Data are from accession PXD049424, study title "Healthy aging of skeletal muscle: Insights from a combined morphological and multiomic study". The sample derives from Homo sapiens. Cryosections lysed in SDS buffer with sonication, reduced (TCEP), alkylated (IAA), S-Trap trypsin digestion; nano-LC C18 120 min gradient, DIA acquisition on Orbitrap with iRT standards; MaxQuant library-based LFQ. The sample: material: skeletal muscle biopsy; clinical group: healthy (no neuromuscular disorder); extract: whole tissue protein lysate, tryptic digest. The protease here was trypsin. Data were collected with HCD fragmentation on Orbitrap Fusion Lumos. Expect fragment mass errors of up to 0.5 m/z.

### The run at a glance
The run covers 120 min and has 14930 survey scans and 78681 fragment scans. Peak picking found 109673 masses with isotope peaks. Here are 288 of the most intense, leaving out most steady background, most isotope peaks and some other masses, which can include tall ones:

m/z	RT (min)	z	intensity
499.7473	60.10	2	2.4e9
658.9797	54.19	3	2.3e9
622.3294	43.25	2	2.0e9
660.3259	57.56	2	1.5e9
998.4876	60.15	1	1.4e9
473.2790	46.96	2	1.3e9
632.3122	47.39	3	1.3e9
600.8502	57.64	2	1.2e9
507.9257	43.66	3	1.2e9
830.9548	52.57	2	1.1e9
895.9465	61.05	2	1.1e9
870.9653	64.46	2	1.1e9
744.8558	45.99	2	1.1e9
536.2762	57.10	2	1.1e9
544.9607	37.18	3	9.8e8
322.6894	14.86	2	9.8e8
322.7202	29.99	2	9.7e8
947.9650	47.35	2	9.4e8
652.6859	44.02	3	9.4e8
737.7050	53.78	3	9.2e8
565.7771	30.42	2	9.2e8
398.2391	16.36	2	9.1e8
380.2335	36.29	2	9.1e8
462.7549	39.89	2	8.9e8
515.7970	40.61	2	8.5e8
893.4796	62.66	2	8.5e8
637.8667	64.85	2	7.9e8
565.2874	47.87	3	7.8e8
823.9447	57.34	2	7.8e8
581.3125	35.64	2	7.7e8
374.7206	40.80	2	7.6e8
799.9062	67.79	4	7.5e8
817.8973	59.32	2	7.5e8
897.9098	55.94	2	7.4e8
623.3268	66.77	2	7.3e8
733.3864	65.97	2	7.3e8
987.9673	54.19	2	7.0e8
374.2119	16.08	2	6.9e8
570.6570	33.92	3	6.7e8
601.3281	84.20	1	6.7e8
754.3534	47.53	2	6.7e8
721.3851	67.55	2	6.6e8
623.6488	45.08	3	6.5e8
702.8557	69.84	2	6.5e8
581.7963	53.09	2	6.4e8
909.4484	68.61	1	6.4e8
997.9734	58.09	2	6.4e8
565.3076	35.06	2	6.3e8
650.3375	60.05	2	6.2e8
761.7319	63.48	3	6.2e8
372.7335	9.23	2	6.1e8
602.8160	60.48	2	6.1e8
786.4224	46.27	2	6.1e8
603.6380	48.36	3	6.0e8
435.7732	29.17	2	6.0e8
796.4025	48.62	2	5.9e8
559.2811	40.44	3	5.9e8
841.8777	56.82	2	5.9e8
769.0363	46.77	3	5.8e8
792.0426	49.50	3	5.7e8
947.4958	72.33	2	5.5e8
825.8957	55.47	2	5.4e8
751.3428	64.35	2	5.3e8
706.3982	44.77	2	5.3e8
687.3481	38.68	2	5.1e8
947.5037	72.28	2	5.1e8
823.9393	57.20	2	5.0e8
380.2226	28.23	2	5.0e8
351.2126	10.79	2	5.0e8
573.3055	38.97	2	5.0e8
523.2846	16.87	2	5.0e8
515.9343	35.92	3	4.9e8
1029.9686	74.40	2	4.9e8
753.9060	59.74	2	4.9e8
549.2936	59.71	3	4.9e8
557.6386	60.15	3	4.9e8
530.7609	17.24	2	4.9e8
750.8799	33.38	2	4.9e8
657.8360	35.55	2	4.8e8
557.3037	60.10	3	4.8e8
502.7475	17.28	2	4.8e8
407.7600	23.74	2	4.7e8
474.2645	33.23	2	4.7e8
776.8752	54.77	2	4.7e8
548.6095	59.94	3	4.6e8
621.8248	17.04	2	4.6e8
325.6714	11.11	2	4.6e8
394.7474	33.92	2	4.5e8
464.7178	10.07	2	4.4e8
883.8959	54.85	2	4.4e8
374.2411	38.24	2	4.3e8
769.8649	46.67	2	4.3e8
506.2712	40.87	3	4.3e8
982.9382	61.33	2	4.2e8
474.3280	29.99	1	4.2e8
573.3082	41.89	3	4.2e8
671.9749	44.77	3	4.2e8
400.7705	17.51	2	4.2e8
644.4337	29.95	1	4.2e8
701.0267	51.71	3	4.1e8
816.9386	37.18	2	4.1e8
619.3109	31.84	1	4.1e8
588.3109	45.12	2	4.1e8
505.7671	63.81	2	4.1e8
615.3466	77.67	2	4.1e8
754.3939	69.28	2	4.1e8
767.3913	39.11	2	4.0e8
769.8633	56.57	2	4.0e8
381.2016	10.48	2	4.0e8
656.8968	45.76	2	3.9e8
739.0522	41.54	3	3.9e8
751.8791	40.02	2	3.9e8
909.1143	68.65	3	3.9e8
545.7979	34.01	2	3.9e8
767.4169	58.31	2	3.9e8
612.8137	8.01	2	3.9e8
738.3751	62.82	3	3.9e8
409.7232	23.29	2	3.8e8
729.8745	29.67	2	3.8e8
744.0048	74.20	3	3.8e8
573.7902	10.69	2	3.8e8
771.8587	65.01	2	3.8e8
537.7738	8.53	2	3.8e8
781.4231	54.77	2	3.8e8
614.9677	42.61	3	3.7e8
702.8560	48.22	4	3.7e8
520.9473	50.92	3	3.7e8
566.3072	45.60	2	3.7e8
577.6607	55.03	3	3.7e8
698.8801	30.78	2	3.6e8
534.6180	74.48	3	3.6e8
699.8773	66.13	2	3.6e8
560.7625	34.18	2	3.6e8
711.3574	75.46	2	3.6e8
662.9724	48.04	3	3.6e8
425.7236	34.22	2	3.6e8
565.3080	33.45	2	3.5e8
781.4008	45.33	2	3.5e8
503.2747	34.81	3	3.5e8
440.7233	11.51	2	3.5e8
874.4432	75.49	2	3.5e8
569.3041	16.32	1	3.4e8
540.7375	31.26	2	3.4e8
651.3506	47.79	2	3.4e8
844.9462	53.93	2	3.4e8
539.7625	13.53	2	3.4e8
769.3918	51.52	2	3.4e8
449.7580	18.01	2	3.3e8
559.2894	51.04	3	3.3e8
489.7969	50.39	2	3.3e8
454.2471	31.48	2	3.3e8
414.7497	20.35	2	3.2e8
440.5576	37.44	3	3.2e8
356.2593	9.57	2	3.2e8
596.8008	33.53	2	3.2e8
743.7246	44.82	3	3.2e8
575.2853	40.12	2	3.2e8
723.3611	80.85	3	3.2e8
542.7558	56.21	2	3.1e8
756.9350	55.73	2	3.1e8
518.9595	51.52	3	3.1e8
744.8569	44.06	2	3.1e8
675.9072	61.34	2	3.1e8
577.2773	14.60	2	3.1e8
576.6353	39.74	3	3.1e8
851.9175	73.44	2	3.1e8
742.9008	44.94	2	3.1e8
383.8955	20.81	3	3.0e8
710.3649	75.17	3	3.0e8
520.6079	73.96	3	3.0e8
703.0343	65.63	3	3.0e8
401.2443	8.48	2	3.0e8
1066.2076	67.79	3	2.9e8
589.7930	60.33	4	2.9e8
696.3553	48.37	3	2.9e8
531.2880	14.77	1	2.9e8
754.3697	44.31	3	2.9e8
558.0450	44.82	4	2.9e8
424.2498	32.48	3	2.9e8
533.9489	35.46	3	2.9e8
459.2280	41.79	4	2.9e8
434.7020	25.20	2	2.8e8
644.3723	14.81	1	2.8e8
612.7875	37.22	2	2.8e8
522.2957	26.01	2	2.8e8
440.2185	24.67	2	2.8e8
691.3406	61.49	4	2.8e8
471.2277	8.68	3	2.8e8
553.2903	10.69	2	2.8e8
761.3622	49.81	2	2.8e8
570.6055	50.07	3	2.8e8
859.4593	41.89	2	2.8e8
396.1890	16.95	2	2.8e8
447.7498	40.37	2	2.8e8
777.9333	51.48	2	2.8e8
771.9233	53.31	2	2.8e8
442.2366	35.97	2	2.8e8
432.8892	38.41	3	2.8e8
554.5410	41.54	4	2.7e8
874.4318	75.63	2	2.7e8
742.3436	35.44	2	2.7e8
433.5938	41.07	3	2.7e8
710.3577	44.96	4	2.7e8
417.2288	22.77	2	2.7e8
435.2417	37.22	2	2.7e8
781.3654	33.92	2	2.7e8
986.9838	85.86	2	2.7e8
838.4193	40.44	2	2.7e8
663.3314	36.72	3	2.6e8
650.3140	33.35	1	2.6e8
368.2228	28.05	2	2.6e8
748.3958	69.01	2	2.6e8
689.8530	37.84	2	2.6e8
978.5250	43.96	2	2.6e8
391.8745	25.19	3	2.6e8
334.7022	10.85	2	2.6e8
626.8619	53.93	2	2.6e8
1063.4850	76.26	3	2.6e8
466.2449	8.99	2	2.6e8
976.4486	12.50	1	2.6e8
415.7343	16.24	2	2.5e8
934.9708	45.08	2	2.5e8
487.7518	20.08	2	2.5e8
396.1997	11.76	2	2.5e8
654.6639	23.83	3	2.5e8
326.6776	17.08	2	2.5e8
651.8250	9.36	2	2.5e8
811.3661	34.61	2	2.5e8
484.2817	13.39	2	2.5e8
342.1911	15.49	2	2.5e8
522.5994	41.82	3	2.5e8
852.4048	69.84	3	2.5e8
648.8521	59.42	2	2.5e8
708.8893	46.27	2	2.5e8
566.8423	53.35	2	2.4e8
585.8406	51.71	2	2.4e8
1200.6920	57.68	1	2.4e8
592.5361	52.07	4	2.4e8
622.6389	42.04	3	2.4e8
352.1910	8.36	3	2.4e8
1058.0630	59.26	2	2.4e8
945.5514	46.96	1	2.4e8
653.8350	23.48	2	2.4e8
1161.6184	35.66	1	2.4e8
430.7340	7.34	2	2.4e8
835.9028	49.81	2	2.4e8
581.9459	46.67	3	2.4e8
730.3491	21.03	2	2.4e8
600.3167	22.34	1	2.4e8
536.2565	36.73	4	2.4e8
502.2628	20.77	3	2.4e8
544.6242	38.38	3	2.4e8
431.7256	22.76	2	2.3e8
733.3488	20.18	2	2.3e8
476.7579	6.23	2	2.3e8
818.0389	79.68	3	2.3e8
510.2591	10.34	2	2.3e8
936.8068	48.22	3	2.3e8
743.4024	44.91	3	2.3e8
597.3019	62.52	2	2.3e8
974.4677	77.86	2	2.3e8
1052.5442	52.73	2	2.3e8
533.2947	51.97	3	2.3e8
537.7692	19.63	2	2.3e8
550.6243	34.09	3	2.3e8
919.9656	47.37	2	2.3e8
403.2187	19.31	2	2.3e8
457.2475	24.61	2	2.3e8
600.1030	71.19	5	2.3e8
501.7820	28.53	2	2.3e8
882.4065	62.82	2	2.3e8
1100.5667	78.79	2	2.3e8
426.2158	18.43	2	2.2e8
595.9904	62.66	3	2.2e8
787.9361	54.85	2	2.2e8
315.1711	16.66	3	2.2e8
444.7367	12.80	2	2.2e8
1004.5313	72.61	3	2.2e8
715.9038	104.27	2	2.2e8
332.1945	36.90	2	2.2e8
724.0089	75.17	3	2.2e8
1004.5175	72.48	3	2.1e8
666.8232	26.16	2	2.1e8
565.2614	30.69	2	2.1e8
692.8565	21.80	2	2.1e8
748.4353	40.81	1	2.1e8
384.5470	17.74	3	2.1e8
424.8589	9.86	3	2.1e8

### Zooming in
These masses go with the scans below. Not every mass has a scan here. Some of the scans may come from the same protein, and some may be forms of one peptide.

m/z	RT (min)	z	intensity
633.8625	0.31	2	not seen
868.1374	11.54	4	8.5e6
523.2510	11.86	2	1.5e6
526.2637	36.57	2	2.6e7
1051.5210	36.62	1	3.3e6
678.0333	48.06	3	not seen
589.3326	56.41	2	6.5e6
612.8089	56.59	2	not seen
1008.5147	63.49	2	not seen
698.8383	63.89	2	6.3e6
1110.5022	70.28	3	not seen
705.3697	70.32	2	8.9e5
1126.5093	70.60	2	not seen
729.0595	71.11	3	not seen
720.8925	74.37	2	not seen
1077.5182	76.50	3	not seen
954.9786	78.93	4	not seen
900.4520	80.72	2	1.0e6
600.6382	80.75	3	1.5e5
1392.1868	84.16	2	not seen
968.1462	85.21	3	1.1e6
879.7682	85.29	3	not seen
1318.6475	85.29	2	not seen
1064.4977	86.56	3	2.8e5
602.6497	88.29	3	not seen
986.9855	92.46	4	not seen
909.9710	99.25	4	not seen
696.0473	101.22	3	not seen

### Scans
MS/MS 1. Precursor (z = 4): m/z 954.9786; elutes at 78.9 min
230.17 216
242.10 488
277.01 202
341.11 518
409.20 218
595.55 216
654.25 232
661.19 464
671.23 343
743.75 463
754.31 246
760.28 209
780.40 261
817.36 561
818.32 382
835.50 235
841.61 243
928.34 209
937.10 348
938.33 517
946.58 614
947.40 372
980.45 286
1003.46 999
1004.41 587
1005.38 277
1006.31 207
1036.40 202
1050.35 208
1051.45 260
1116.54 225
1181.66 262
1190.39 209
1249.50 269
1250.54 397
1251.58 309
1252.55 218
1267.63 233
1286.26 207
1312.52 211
Fragment ions: 661.19 is y6, 760.28 is y7 +V, 946.58 is y9 +GE, 1003.46 is y10 +G, 1116.54 is y11 +I, 1181.66 is y22++, 242.10 is b2 +LQ, 341.11 is b3 +V, 754.31 is b7, 938.33 is b9 +IA, 980.45 is b19++, 928.34 is y9-H2O, 947.40 is y9 13C, 1004.41 is y10 13C
Hits: {"LQVVQADIASIDSDAVVHPTN(+0.98)TDFYIGGEVGNTLEK": "40%", "LQVVQADIASIDSDAVVHPTNTDFYIGGEVGNTLEK isolated at M+1": "35%", "none of these": "25%"}

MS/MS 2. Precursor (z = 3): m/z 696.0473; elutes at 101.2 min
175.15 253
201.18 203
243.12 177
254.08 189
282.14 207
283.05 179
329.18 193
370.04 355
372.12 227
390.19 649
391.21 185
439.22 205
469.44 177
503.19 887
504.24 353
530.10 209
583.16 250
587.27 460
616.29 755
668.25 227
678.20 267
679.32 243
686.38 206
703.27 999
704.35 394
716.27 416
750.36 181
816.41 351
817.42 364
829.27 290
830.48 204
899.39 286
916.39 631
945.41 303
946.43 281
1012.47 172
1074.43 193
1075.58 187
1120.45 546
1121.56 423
Fragment ions: 175.15 is y1 +R, 390.19 is y3 +TN, 503.19 is y4 +L, 616.29 is y5 +L, 703.27 is y6 +S, 816.41 is y7 +L, 945.41 is y8 +E, 1074.43 is y9 +E, 201.18 is b2 +IS, 899.39 is b8, 1012.47 is b9 +L, 372.12 is y3-H2O, 686.38 is y6-NH3, 282.14 is b3-H2O, 750.36 is b7-H2O, 391.21 is y3 13C, 504.24 is y4 13C, 704.35 is y6 13C
Hits: {"ISVPR(+0.98)DVMLEELSLLTNR": "90%"}

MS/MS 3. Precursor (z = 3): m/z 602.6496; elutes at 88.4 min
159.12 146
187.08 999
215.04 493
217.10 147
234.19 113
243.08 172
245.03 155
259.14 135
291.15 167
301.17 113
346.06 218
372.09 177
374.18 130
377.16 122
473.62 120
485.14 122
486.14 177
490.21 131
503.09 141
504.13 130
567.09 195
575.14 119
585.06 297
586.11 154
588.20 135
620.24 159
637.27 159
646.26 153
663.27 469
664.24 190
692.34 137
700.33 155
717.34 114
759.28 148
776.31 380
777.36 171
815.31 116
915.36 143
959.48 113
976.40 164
Fragment ions: 234.19 is y2 +SK, 291.15 is y3 +G, 663.27 is y6 +TNR(+0.98), 776.31 is y7 +L, 976.40 is y9 +SL, 215.04 is b2 +DV, 346.06 is b3 +M, 588.20 is b5 +LE, 717.34 is b6 +E, 646.26 is y6-NH3, 959.48 is y9-NH3, 187.08 is a2, 664.24 is y6 13C, 777.36 is y7 13C
Hits: {"DVMLEELSLLTNR(+0.98)GSK": "95%"}

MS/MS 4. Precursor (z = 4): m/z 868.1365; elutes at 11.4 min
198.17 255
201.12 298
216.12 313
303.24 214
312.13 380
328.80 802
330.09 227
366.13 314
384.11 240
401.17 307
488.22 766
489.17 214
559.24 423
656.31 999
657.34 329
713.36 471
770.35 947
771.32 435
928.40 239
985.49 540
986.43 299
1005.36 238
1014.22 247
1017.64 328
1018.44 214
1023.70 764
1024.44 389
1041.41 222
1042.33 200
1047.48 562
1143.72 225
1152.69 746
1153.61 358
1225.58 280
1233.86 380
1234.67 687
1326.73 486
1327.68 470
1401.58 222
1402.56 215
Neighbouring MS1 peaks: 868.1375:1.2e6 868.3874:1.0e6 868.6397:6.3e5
Fragment ions: 303.24 is y3 +AGR, 216.12 is y4++ +Q, 488.22 is y5 +G, 559.24 is y6 +A, 656.31 is y7 +P, 328.80 is y7++, 713.36 is y8 +G, 770.35 is y9 +G, 928.40 is y11 +GT, 985.49 is y12 +G, 1401.58 is y18, 1152.69 is y26++, 1326.73 is y29++ +GQY, 1047.48 is y36+++, 330.09 is b4, 401.17 is b5 +A, 201.12 is b5++, 1014.22 is y23-H2O++, 1143.72 is y26-H2O++, 312.13 is b4-H2O, 384.11 is b5-NH3, 1041.41 is y36-H2O+++ or y36-NH3+++, 489.17 is y5 13C, 657.34 is y7 13C, 771.32 is y9 13C, 986.43 is y12 13C, 1402.56 is y18 13C
Hits: {"GGSQAGGSGSAGQYGSDQQHHLGSGSGAGGTGGPAGQAGR isolated at M+1": "80%", "none of these": "20%"}

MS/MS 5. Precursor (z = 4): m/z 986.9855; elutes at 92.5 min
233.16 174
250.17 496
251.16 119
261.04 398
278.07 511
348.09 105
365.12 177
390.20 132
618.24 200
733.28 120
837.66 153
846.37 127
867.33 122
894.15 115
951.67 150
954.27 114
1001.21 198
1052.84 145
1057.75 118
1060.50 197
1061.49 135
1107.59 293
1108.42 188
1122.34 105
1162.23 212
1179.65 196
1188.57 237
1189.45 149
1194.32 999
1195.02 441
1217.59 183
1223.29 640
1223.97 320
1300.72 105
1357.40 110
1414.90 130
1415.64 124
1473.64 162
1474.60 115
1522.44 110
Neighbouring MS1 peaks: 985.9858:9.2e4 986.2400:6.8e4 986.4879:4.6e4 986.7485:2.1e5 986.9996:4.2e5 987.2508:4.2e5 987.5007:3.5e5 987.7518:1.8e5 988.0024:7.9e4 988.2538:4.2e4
Fragment ions: 390.20 is y3 +NTR, 618.24 is y5 +ID, 733.28 is y6 +D, 846.37 is y7 +L, 1060.50 is y9 +TL, 1188.57 is y10 +K, 1473.64 is y13 +GNN, 837.66 is y15++ +TV, 894.15 is y16++ +L, 951.67 is y17++ +D, 1001.21 is y18++ +V, 1057.75 is y19++ +I, 1122.34 is y20++ +Q(+0.98), 1179.65 is y21++ +D, 867.33 is y23+++ +LK, 1415.64 is y25++ +DD, 1522.44 is y27++ +TI, 1107.59 is y29+++ +YN, 1162.23 is y30+++ +Y, 1194.32 is y31+++ +P, 1223.29 is y32+++ +S, 278.07 is b2 +NY, 365.12 is b3 +S, 1223.97 is b32+++, 261.04 is b2-NH3, 348.09 is b3-NH3, 250.17 is a2, 1061.49 is y9 13C, 1189.45 is y10 13C, 1474.60 is y13 13C
Hits: {"NYSPYYNTIDDLKDQ(+0.98)IVDLTVGNNKTLLDIDNTR": "60%", "NYSPYYN(+0.98)TIDDLKDQIVDLTVGNNKTLLDIDNTR": "15%", "NYSPYYNTIDDLKDQIVDLTVGNN(+0.98)KTLLDIDNTR": "10%", "none of these": "15%"}

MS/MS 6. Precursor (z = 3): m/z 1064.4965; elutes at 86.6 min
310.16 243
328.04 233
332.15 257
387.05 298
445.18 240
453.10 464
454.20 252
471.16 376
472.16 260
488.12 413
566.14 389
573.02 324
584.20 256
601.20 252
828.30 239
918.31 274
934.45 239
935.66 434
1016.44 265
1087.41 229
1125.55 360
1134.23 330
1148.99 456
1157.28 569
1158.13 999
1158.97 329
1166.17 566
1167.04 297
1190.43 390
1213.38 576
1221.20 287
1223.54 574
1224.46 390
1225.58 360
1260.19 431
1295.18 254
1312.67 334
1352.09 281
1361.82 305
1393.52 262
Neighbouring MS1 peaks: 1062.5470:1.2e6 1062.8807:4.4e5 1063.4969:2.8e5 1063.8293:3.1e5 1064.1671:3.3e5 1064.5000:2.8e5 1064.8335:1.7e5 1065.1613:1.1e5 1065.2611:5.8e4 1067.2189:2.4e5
Fragment ions: no ion series assigned
Hits: not identified

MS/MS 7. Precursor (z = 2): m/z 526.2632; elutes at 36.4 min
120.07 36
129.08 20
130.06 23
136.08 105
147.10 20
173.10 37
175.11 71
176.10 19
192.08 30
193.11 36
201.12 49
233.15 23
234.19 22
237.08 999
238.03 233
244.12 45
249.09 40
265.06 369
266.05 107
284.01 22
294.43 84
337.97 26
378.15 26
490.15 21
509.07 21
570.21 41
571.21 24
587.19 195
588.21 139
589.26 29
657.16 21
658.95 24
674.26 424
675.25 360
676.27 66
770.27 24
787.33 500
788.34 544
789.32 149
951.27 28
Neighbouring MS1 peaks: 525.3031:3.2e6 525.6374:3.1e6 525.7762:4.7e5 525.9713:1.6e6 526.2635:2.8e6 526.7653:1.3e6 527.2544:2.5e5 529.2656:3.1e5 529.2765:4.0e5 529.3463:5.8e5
Fragment ions: 175.11 is y1 +R, 490.15 is y3 +WE, 587.19 is y4 +P, 294.43 is y4++, 674.26 is y5 +S, 787.33 is y6 +I, 265.06 is b2 +TY, 378.15 is b3 +I, 570.21 is y4-NH3, 657.16 is y5-NH3, 770.27 is y6-NH3, 237.08 is a2, 136.08 is Y immonium
Hits: {"TYISPWER": "99%"}

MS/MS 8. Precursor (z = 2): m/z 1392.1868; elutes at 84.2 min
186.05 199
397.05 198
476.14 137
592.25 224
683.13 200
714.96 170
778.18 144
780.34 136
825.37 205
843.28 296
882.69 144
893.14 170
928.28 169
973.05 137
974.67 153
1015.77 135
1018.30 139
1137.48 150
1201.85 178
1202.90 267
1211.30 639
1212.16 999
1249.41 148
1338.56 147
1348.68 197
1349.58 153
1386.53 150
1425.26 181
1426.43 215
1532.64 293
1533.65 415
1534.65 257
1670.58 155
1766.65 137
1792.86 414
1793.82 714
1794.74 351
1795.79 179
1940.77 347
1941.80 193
Fragment ions: 1137.48 is y9, 1349.58 is y11 +VL, 1533.65 is y13 +PS, 1793.82 is y15 +PY, 1940.77 is y16 +F, 186.05 is b2 +GQ, 843.28 is b8, 825.37 is b8-H2O, 1534.65 is y13 13C, 1794.74 is y15 13C, 1941.80 is y16 13C
Hits: {"GQLTTDQVFPYPSVLN(+0.98)EEQTQFLK": "60%", "GQLTTDQVFPYPSVLNEEQ(+0.98)TQFLK": "10%", "GQLTTDQVFPYPSVLNEEQTQ(+0.98)FLK": "10%", "none of these": "20%"}

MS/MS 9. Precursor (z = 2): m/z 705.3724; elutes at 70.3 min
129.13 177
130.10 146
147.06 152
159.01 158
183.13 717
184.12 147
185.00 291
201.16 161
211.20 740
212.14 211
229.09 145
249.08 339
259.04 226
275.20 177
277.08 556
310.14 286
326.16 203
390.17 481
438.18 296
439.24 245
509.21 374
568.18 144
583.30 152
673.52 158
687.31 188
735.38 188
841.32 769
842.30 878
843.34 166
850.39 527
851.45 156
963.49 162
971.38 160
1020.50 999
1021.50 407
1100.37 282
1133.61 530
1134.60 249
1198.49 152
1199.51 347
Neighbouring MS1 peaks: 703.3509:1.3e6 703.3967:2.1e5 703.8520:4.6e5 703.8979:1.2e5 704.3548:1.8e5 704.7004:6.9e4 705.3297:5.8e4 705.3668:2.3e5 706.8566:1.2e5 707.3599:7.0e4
Fragment ions: 147.06 is y1 +K, 275.20 is y3 +GA, 438.18 is y4 +Y, 509.21 is y5 +A, 735.38 is y7 +LL, 850.39 is y8 +D, 963.49 is y9 +I, 1020.50 is y10 +G, 1133.61 is y11 +L, 277.08 is b2 +M(+15.99)E, 390.17 is b3 +L, 129.13 is y1-H2O, 201.16 is y2-NH3, 259.04 is b2-H2O, 249.08 is a2, 851.45 is y8 13C, 1021.50 is y10 13C, 1134.60 is y11 13C
Hits: {"M(+15.99)ELGIDLLAYGAK": "99%"}

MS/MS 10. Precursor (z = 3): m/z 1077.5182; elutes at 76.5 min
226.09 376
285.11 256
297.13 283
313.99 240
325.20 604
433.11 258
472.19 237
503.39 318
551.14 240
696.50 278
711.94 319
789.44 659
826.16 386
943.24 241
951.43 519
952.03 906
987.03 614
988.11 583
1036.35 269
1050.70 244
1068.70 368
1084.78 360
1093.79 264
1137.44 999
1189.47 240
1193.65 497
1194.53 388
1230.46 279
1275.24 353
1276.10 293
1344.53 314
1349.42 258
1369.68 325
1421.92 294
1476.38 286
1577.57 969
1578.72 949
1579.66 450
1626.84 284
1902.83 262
Fragment ions: 503.39 is y4, 1230.46 is y10, 1577.57 is y13 +PHL, 789.44 is y13++, 951.43 is y16++ +PQV, 987.03 is y17++ +A, 1036.35 is y18++ +V, 1093.79 is y19++ +N, 1137.44 is y20++ +S, 1193.65 is y21++ +L, 1275.24 is y22++ +Y, 433.11 is b4, 826.16 is b7-H2O, 1578.72 is y13 13C
Hits: {"AMDDTFYLSNVAPQVPHLNQNAWNNLEK isolated at M+1": "90%"}

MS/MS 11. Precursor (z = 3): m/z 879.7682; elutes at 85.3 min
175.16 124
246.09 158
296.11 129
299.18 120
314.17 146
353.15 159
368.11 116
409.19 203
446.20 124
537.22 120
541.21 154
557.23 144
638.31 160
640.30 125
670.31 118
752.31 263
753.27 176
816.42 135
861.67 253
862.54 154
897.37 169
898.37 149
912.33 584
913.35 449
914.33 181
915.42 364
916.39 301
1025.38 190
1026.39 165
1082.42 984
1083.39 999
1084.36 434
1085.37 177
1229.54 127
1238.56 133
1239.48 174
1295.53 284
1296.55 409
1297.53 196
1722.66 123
Fragment ions: 175.16 is y1 +R, 246.09 is y2 +A, 409.19 is y3 +Y, 537.22 is y4 +Q, 638.31 is y5 +T, 753.27 is y6 +N(+0.98), 913.35 is y7 +C(+57.02), 1026.39 is y8 +L, 1083.39 is y9 +G, 1239.48 is y11 +GV, 1296.55 is y12 +G, 1722.66 is y16, 861.67 is y16++, 816.42 is b8, 915.42 is b9 +V, 353.15 is b4-H2O, 557.23 is b6-H2O, 670.31 is b7-H2O, 897.37 is b9-H2O, 1082.42 is b11-NH3, 914.33 is y7 13C, 1084.36 is y9 13C, 1297.53 is y12 13C
Hits: {"ELGAFGLQVPSELGGVGLC(+57.02)N(+0.98)TQYAR": "80%", "none of these": "20%"}

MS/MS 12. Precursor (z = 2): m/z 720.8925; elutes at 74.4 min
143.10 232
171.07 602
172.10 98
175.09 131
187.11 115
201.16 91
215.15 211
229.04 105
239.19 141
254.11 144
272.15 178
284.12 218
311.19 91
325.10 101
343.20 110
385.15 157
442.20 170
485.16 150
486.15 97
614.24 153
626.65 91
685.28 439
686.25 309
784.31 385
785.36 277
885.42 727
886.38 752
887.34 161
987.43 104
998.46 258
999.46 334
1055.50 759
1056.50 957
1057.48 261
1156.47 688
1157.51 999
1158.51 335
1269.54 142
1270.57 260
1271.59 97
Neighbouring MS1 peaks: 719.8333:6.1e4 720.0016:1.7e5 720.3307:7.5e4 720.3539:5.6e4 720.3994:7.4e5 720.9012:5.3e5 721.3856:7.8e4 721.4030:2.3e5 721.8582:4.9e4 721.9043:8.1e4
Fragment ions: 175.09 is y1 +R, 485.16 is y3 +YF, 614.24 is y4 +E, 685.28 is y5 +A, 784.31 is y6 +V, 885.42 is y7 +T, 998.46 is y8 +L, 1055.50 is y9 +G, 1156.47 is y10 +T, 1269.54 is y11 +L, 171.07 is b2 +VA, 284.12 is b3 +L, 385.15 is b4 +T, 442.20 is b5 +G, 143.10 is a2
Hits: {"VALTGLTVAEYFR isolated at M+1": "60%", "none of these": "40%"}

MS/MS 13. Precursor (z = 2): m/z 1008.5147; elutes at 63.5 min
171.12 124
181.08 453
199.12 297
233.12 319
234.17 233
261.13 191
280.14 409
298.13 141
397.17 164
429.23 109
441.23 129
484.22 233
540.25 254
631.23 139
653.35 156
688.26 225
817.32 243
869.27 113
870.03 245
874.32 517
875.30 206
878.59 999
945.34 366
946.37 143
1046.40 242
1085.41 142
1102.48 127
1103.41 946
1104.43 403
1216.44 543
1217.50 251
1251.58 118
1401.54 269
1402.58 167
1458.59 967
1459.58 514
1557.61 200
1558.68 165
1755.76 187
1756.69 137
Fragment ions: 397.17 is y3 +YSK, 484.22 is y4 +S, 631.23 is y5 +F, 688.26 is y6 +G, 817.32 is y7 +Q(+0.98), 874.32 is y8 +G, 945.34 is y9 +A, 1046.40 is y10 +T, 1103.41 is y11 +G, 1216.44 is y12 +L, 1401.54 is y14 +GQ, 1458.59 is y15 +G, 1557.61 is y16 +V, 1755.76 is y18 +PT, 878.59 is y18++, 261.13 is b2 +FL, 1085.41 is y11-H2O, 441.23 is b4-H2O, 540.25 is b5-H2O, 233.12 is a2, 875.30 is y8 13C, 946.37 is y9 13C, 1104.43 is y11 13C, 1217.50 is y12 13C, 1402.58 is y14 13C, 1459.58 is y15 13C, 1558.68 is y16 13C, 1756.69 is y18 13C
Hits: {"FLPTVGGQLGTAGQ(+0.98)GFSYSK": "90%"}

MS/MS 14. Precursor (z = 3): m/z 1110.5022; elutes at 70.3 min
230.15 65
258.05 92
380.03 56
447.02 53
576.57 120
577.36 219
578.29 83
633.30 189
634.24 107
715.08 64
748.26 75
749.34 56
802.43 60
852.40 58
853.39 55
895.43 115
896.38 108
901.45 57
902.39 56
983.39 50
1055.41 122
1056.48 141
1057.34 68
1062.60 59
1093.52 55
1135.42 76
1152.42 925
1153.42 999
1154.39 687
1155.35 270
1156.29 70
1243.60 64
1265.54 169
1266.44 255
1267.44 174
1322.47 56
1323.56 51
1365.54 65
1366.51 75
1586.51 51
Fragment ions: 633.30 is y6, 748.26 is y7 +D, 895.43 is y8 +F, 1055.41 is y9 +C(+57.02), 1152.42 is y10 +P, 576.57 is y10++, 1265.54 is y11 +I, 852.40 is b8, 901.45 is b16++, 983.39 is b17++ +Y, 1135.42 is y10-NH3
Hits: {"GMQELGVHPDQETYTDYVIPC(+57.02)FDSVNSAR isolated at M+1": "80%", "GMQELGVHPDQ(+0.98)ETYTDYVIPC(+57.02)FDSVNSAR": "5%", "none of these": "15%"}

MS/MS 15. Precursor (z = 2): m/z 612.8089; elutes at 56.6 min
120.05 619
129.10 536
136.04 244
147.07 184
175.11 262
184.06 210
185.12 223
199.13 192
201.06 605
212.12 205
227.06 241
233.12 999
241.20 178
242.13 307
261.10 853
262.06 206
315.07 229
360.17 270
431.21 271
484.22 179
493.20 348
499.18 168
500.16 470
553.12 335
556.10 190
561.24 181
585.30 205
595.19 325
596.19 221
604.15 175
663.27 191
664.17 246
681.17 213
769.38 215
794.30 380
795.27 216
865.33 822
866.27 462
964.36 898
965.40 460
Fragment ions: 147.07 is y1 +K, 262.06 is y2 +D, 553.12 is y5 +GCM, 681.17 is y6 +Q, 794.30 is y7 +L, 865.33 is y8 +A, 964.36 is y9 +V, 261.10 is b2 +LF, 360.17 is b3 +V, 431.21 is b4 +A, 129.10 is y1-H2O, 663.27 is y6-H2O, 664.17 is y6-NH3, 233.12 is a2, 120.05 is F immonium, 795.27 is y7 13C, 866.27 is y8 13C, 965.40 is y9 13C
Hits: {"LFVALQGCMDK": "99%"}

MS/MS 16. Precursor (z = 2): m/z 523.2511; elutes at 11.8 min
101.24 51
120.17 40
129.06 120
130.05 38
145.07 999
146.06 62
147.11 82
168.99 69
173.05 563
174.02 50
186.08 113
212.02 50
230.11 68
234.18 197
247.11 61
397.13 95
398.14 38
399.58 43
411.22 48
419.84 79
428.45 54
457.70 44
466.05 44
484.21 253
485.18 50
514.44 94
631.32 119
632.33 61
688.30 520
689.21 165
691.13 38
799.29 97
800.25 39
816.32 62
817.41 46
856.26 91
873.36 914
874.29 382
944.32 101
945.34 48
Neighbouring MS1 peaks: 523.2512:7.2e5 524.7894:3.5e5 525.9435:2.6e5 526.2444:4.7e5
Relative to scan 13, the neutral mass is about 970.53 Da lighter. The peaks in common include that scan's y3, y4, y5 and y6.
Fragment ions: 147.11 is y1 +K, 234.18 is y2 +S, 397.13 is y3 +Y, 484.21 is y4 +S, 631.32 is y5 +F, 688.30 is y6 +G, 816.32 is y7 +Q, 873.36 is y8 +G, 944.32 is y9 +A, 173.05 is b2 +TA, 230.11 is b3 +G, 129.06 is y1-H2O, 799.29 is y7-NH3, 856.26 is y8-NH3, 212.02 is b3-H2O, 145.07 is a2, 514.44 is prec-H2O++, 120.17 is F immonium, 485.18 is y4 13C, 689.21 is y6 13C, 800.25 is y7-NH3 13C, 874.29 is y8 13C, 945.34 is y9 13C
Hits: {"TAGQGFSYSK": "99%"}

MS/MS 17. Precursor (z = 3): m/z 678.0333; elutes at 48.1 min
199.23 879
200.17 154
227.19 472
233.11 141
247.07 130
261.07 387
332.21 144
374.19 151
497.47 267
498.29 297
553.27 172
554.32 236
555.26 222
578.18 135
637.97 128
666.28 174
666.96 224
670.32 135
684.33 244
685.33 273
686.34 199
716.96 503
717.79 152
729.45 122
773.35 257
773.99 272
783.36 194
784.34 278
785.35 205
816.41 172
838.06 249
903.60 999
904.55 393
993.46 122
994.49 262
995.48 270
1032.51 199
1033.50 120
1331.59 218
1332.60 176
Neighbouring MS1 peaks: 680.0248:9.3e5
Fragment ions: 332.21 is y3 +GKK, 729.45 is y7, 816.41 is y8 +S, 1032.51 is y10 +ES, 637.97 is y13++ +GGQ, 1331.59 is y14 +G, 666.28 is y14++, 716.96 is y15++ +T, 773.35 is y16++ +L, 838.06 is y17++ +E, 227.19 is b2 +LI, 199.23 is a2, 903.60 is y9 or y18++, 1033.50 is y10 13C, 1332.60 is y14 13C
Hits: {"LIMELTGGGQESSGLNLGKK": "99%"}

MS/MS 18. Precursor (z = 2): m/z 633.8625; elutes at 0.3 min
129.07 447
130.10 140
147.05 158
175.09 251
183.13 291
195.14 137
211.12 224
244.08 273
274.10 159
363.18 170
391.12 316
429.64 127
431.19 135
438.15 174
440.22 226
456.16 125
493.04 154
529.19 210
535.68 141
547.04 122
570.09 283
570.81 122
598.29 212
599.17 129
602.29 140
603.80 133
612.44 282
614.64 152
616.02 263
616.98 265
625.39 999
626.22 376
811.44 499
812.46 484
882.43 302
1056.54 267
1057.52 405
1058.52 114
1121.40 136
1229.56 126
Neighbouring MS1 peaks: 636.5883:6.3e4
Fragment ions: 175.09 is y1 +R, 431.19 is y3 +KK, 811.44 is y7, 1056.54 is y10 +SGT, 211.12 is b2 +PL, 456.16 is b5 +SGT, 547.04 is b11++, 438.15 is b5-H2O, 183.13 is a2, 529.19 is y4-NH3 or y10++
Hits: {"PLSGTPAPN(+0.98)KKR": "50%", "none of these": "50%"}

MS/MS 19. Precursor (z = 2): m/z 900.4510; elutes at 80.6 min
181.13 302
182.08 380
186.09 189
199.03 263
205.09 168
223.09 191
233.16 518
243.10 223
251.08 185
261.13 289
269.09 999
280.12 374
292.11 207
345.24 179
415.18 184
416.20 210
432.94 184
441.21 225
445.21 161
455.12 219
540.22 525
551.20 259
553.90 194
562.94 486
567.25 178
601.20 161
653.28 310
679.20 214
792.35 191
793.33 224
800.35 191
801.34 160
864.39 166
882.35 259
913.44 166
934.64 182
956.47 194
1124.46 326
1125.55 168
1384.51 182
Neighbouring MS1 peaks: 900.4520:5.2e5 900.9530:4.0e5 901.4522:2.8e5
Fragment ions: 182.08 is y1 +Y, 269.09 is y2 +S, 416.20 is y3 +F, 601.20 is y5 +QG, 261.13 is b2 +FL, 800.35 is b8, 913.44 is b9 +L, 251.08 is y2-H2O, 455.12 is y4-H2O, 243.10 is b2-H2O, 441.21 is b4-H2O, 540.22 is b5-H2O, 233.16 is a2
Hits: {"FLPTVGGQLGTAGQGFSY": "90%"}

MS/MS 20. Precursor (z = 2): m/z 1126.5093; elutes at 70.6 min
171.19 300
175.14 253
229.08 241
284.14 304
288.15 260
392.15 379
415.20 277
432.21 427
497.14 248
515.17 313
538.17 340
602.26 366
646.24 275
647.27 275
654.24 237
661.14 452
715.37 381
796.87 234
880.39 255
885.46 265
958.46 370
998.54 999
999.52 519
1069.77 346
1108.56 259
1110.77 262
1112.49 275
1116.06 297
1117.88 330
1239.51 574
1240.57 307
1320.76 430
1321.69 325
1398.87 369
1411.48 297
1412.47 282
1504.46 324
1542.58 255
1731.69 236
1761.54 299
Fragment ions: 646.24 is y6, 880.39 is y8 +AY, 1411.48 is y12, 1542.58 is y13 +M, 1069.77 is y18++, 229.08 is b2 +LD, 392.15 is b3 +Y, 1117.88 is prec-NH3++, 1412.47 is y12 13C
Hits: {"LDYVSMMC(+57.02)NEQAYSLAVEK isolated at M+1": "50%", "none of these": "50%"}

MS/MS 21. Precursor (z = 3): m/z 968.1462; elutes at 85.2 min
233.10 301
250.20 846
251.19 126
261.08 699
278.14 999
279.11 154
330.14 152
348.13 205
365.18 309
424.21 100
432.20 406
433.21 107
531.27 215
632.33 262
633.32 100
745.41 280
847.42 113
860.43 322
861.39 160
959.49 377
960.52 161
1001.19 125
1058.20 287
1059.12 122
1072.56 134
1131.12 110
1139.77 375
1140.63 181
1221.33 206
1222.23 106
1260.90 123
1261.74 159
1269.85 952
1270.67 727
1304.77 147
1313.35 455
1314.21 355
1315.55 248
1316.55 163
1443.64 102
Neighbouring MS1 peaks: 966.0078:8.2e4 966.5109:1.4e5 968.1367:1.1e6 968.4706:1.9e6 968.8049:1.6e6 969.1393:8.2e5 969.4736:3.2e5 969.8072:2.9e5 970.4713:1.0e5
Fragment ions: 261.08 is y2 +NK, 432.20 is y4 +GN, 531.27 is y5 +V, 632.33 is y6 +T, 745.41 is y7 +L, 860.43 is y8 +D, 959.49 is y9 +V, 1072.56 is y10 +I, 1315.55 is y12 +DQ, 1443.64 is y13 +K, 1001.19 is y18++, 1058.20 is y19++ +N, 1139.77 is y20++ +Y, 1221.33 is y21++ +Y, 1269.85 is y22++ +P, 1313.35 is y23++ +S, 278.14 is b2 +NY, 365.18 is b3 +S, 348.13 is b3-NH3, 250.20 is a2, 433.21 is y4 13C, 633.32 is y6 13C, 861.39 is y8 13C, 960.52 is y9 13C, 1316.55 is y12 13C
Hits: {"NYSPYYNTIDDLKDQIVDLTVGNNK": "99%"}

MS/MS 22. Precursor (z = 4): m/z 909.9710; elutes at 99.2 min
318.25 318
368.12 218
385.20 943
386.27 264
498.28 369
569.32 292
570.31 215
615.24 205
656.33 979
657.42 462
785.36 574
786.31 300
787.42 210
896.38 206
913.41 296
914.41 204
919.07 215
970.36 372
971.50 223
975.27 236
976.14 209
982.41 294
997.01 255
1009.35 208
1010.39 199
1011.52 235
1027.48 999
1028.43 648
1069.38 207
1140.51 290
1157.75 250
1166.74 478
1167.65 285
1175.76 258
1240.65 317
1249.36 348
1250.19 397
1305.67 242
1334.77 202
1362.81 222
Fragment ions: 385.20 is y3 +PLR, 498.28 is y4 +L, 569.32 is y5 +A, 656.33 is y6 +S, 785.36 is y7 +E, 913.41 is y8 +Q, 970.36 is y9 +G, 1027.48 is y10 +G, 1140.51 is y11 +I, 318.25 is b3 +LGF, 982.41 is b9, 919.07 is b16++, 975.27 is b17++ +L, 1175.76 is b21++, 1249.36 is b22++ +F, 1305.67 is b23++ +I, 368.12 is y3-NH3, 896.38 is y8-NH3, 1166.74 is b21-H2O++, 1069.38 is a10, 1362.81 is b25++ or y25-H2O++, 386.27 is y3 13C, 657.42 is y6 13C, 786.31 is y7 13C, 914.41 is y8 13C, 971.50 is y9 13C, 1028.43 is y10 13C
Hits: {"LGFYGLDESDLDKVFHLPTTTFIGGQESALPLR": "90%"}

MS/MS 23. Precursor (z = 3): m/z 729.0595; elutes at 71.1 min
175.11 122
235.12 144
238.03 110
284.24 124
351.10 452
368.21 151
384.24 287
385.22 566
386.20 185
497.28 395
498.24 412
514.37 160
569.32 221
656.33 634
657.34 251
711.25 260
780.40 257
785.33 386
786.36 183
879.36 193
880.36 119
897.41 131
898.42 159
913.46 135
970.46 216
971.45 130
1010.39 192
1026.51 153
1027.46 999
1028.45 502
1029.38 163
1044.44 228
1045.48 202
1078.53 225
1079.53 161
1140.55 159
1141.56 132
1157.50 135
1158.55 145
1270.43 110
Fragment ions: 175.11 is y1 +R, 385.22 is y3 +PL, 498.24 is y4 +L, 569.32 is y5 +A, 656.33 is y6 +S, 785.33 is y7 +E, 971.45 is y9 +GQ(+0.98), 970.46 is y18++, 497.28 is b4, 897.41 is b8, 1044.44 is b9 +F, 1157.50 is b10 +I, 368.21 is y3-NH3, 879.36 is b8-H2O, 1026.51 is b9-H2O, 386.20 is y3 13C, 657.34 is y6 13C, 786.36 is y7 13C, 880.36 is b8-H2O 13C
Hits: {"VFHLPTTTFIGGQ(+0.98)ESALPLR": "35%", "VFHLPTTTFIGGQESALPLR isolated at M+1": "35%", "none of these": "30%"}

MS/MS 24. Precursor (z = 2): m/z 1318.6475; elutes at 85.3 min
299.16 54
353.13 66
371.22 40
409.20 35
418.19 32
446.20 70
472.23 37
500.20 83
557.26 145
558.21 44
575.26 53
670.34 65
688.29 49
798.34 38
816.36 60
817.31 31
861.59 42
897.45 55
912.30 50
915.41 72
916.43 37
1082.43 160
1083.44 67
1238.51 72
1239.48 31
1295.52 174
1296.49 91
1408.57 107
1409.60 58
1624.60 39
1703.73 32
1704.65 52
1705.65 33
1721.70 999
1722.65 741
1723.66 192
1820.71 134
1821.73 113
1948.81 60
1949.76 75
Fragment ions: 409.20 is y3 +YAR, 912.30 is y7, 1238.51 is y11, 1295.52 is y12 +G, 1408.57 is y13 +L, 1624.60 is y15 +SE, 1721.70 is y16 +P, 861.59 is y16++, 1820.71 is y17 +V, 1948.81 is y18 +Q, 371.22 is b4, 575.26 is b6 +FG, 688.29 is b7 +L, 816.36 is b8 +Q, 915.41 is b9 +V, 1703.73 is y16-H2O, 1704.65 is y16-NH3, 353.13 is b4-H2O, 500.20 is b5-H2O, 557.26 is b6-H2O, 670.34 is b7-H2O, 798.34 is b8-H2O, 897.45 is b9-H2O, 1082.43 is y9 or b11-NH3, 817.31 is b8 13C, 916.43 is b9 13C, 1239.48 is y11 13C, 1296.49 is y12 13C, 1409.60 is y13 13C, 1705.65 is y16-NH3 13C, 1722.65 is y16 13C, 1821.73 is y17 13C, 1949.76 is y18 13C
Hits: {"ELGAFGLQVPSELGGVGLC(+57.02)NTQYAR": "90%"}

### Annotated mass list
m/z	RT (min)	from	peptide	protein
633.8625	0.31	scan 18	PLSGTPAPN(+0.98)KKR (uncertain)	MYOZ1, if the peptide is right
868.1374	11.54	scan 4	GGSQAGGSGSAGQYGSDQQHHLGSGSGAGGTGGPAGQAGR isolated at M+1 (uncertain)	MYOZ1, if the peptide is right
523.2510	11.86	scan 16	TAGQGFSYSK	MYOZ1
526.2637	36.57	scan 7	TYISPWER	MYOZ1
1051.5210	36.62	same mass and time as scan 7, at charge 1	TYISPWER	MYOZ1
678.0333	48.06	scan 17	LIMELTGGGQESSGLNLGKK	MYOZ1
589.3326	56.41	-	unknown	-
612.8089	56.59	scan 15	LFVALQGCMDK	ACADVL
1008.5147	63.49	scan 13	FLPTVGGQLGTAGQ(+0.98)GFSYSK	MYOZ1
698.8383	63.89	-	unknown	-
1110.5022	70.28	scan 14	GMQELGVHPDQETYTDYVIPC(+57.02)FDSVNSAR isolated at M+1 (uncertain)	LRPPRC
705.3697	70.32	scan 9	M(+15.99)ELGIDLLAYGAK	MYOZ1
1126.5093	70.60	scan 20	LDYVSMMC(+57.02)NEQAYSLAVEK isolated at M+1 (only a guess)	NDUFS2, if the peptide is right
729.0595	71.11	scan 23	VFHLPTTTFIGGQ(+0.98)ESALPLR (only a guess)	OGDH, if the peptide is right
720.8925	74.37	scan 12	VALTGLTVAEYFR isolated at M+1 (uncertain)	ATP5F1B, if the peptide is right
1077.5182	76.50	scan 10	AMDDTFYLSNVAPQVPHLNQNAWNNLEK isolated at M+1	ENDOG
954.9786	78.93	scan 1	LQVVQADIASIDSDAVVHPTN(+0.98)TDFYIGGEVGNTLEK (only a guess)	MACROH2A1, if the peptide is right
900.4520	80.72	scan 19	FLPTVGGQLGTAGQGFSY	MYOZ1
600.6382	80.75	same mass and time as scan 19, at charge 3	FLPTVGGQLGTAGQGFSY	MYOZ1
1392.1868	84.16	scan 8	GQLTTDQVFPYPSVLN(+0.98)EEQTQFLK (uncertain)	ACADVL, if the peptide is right
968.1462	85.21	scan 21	NYSPYYNTIDDLKDQIVDLTVGNNK	KRT9 (or a close relative), a contaminant
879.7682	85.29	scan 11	ELGAFGLQVPSELGGVGLC(+57.02)N(+0.98)TQYAR (uncertain)	ACADVL, if the peptide is right
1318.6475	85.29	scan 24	ELGAFGLQVPSELGGVGLC(+57.02)NTQYAR	ACADVL
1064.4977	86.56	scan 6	unknown	-
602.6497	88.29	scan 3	DVMLEELSLLTNR(+0.98)GSK	MYOZ1
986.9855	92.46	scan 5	NYSPYYNTIDDLKDQ(+0.98)IVDLTVGNNKTLLDIDNTR (uncertain)	KRT9 (or a close relative), a contaminant, if the peptide is right
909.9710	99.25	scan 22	LGFYGLDESDLDKVFHLPTTTFIGGQESALPLR	OGDH
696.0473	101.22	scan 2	ISVPR(+0.98)DVMLEELSLLTNR	MYOZ1

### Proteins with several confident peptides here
- Scans 2, 3, 7, 9, 13, 16, 17 and 19: 8 peptides of Myozenin-1 (MYOZ1, Q9NP98). These scans cover residues 18-58, 90-109, 183-190 and 200-212 of its 299 residues. Scans 4 and 18 may belong here too.
- Scans 15 and 24: 2 peptides of Very long-chain specific acyl-CoA dehydrogenase, mitochondrial (ACADVL, P49748). These scans cover residues 138-162 and 470-480 of its 655 residues. Scans 8 and 11 may belong here too.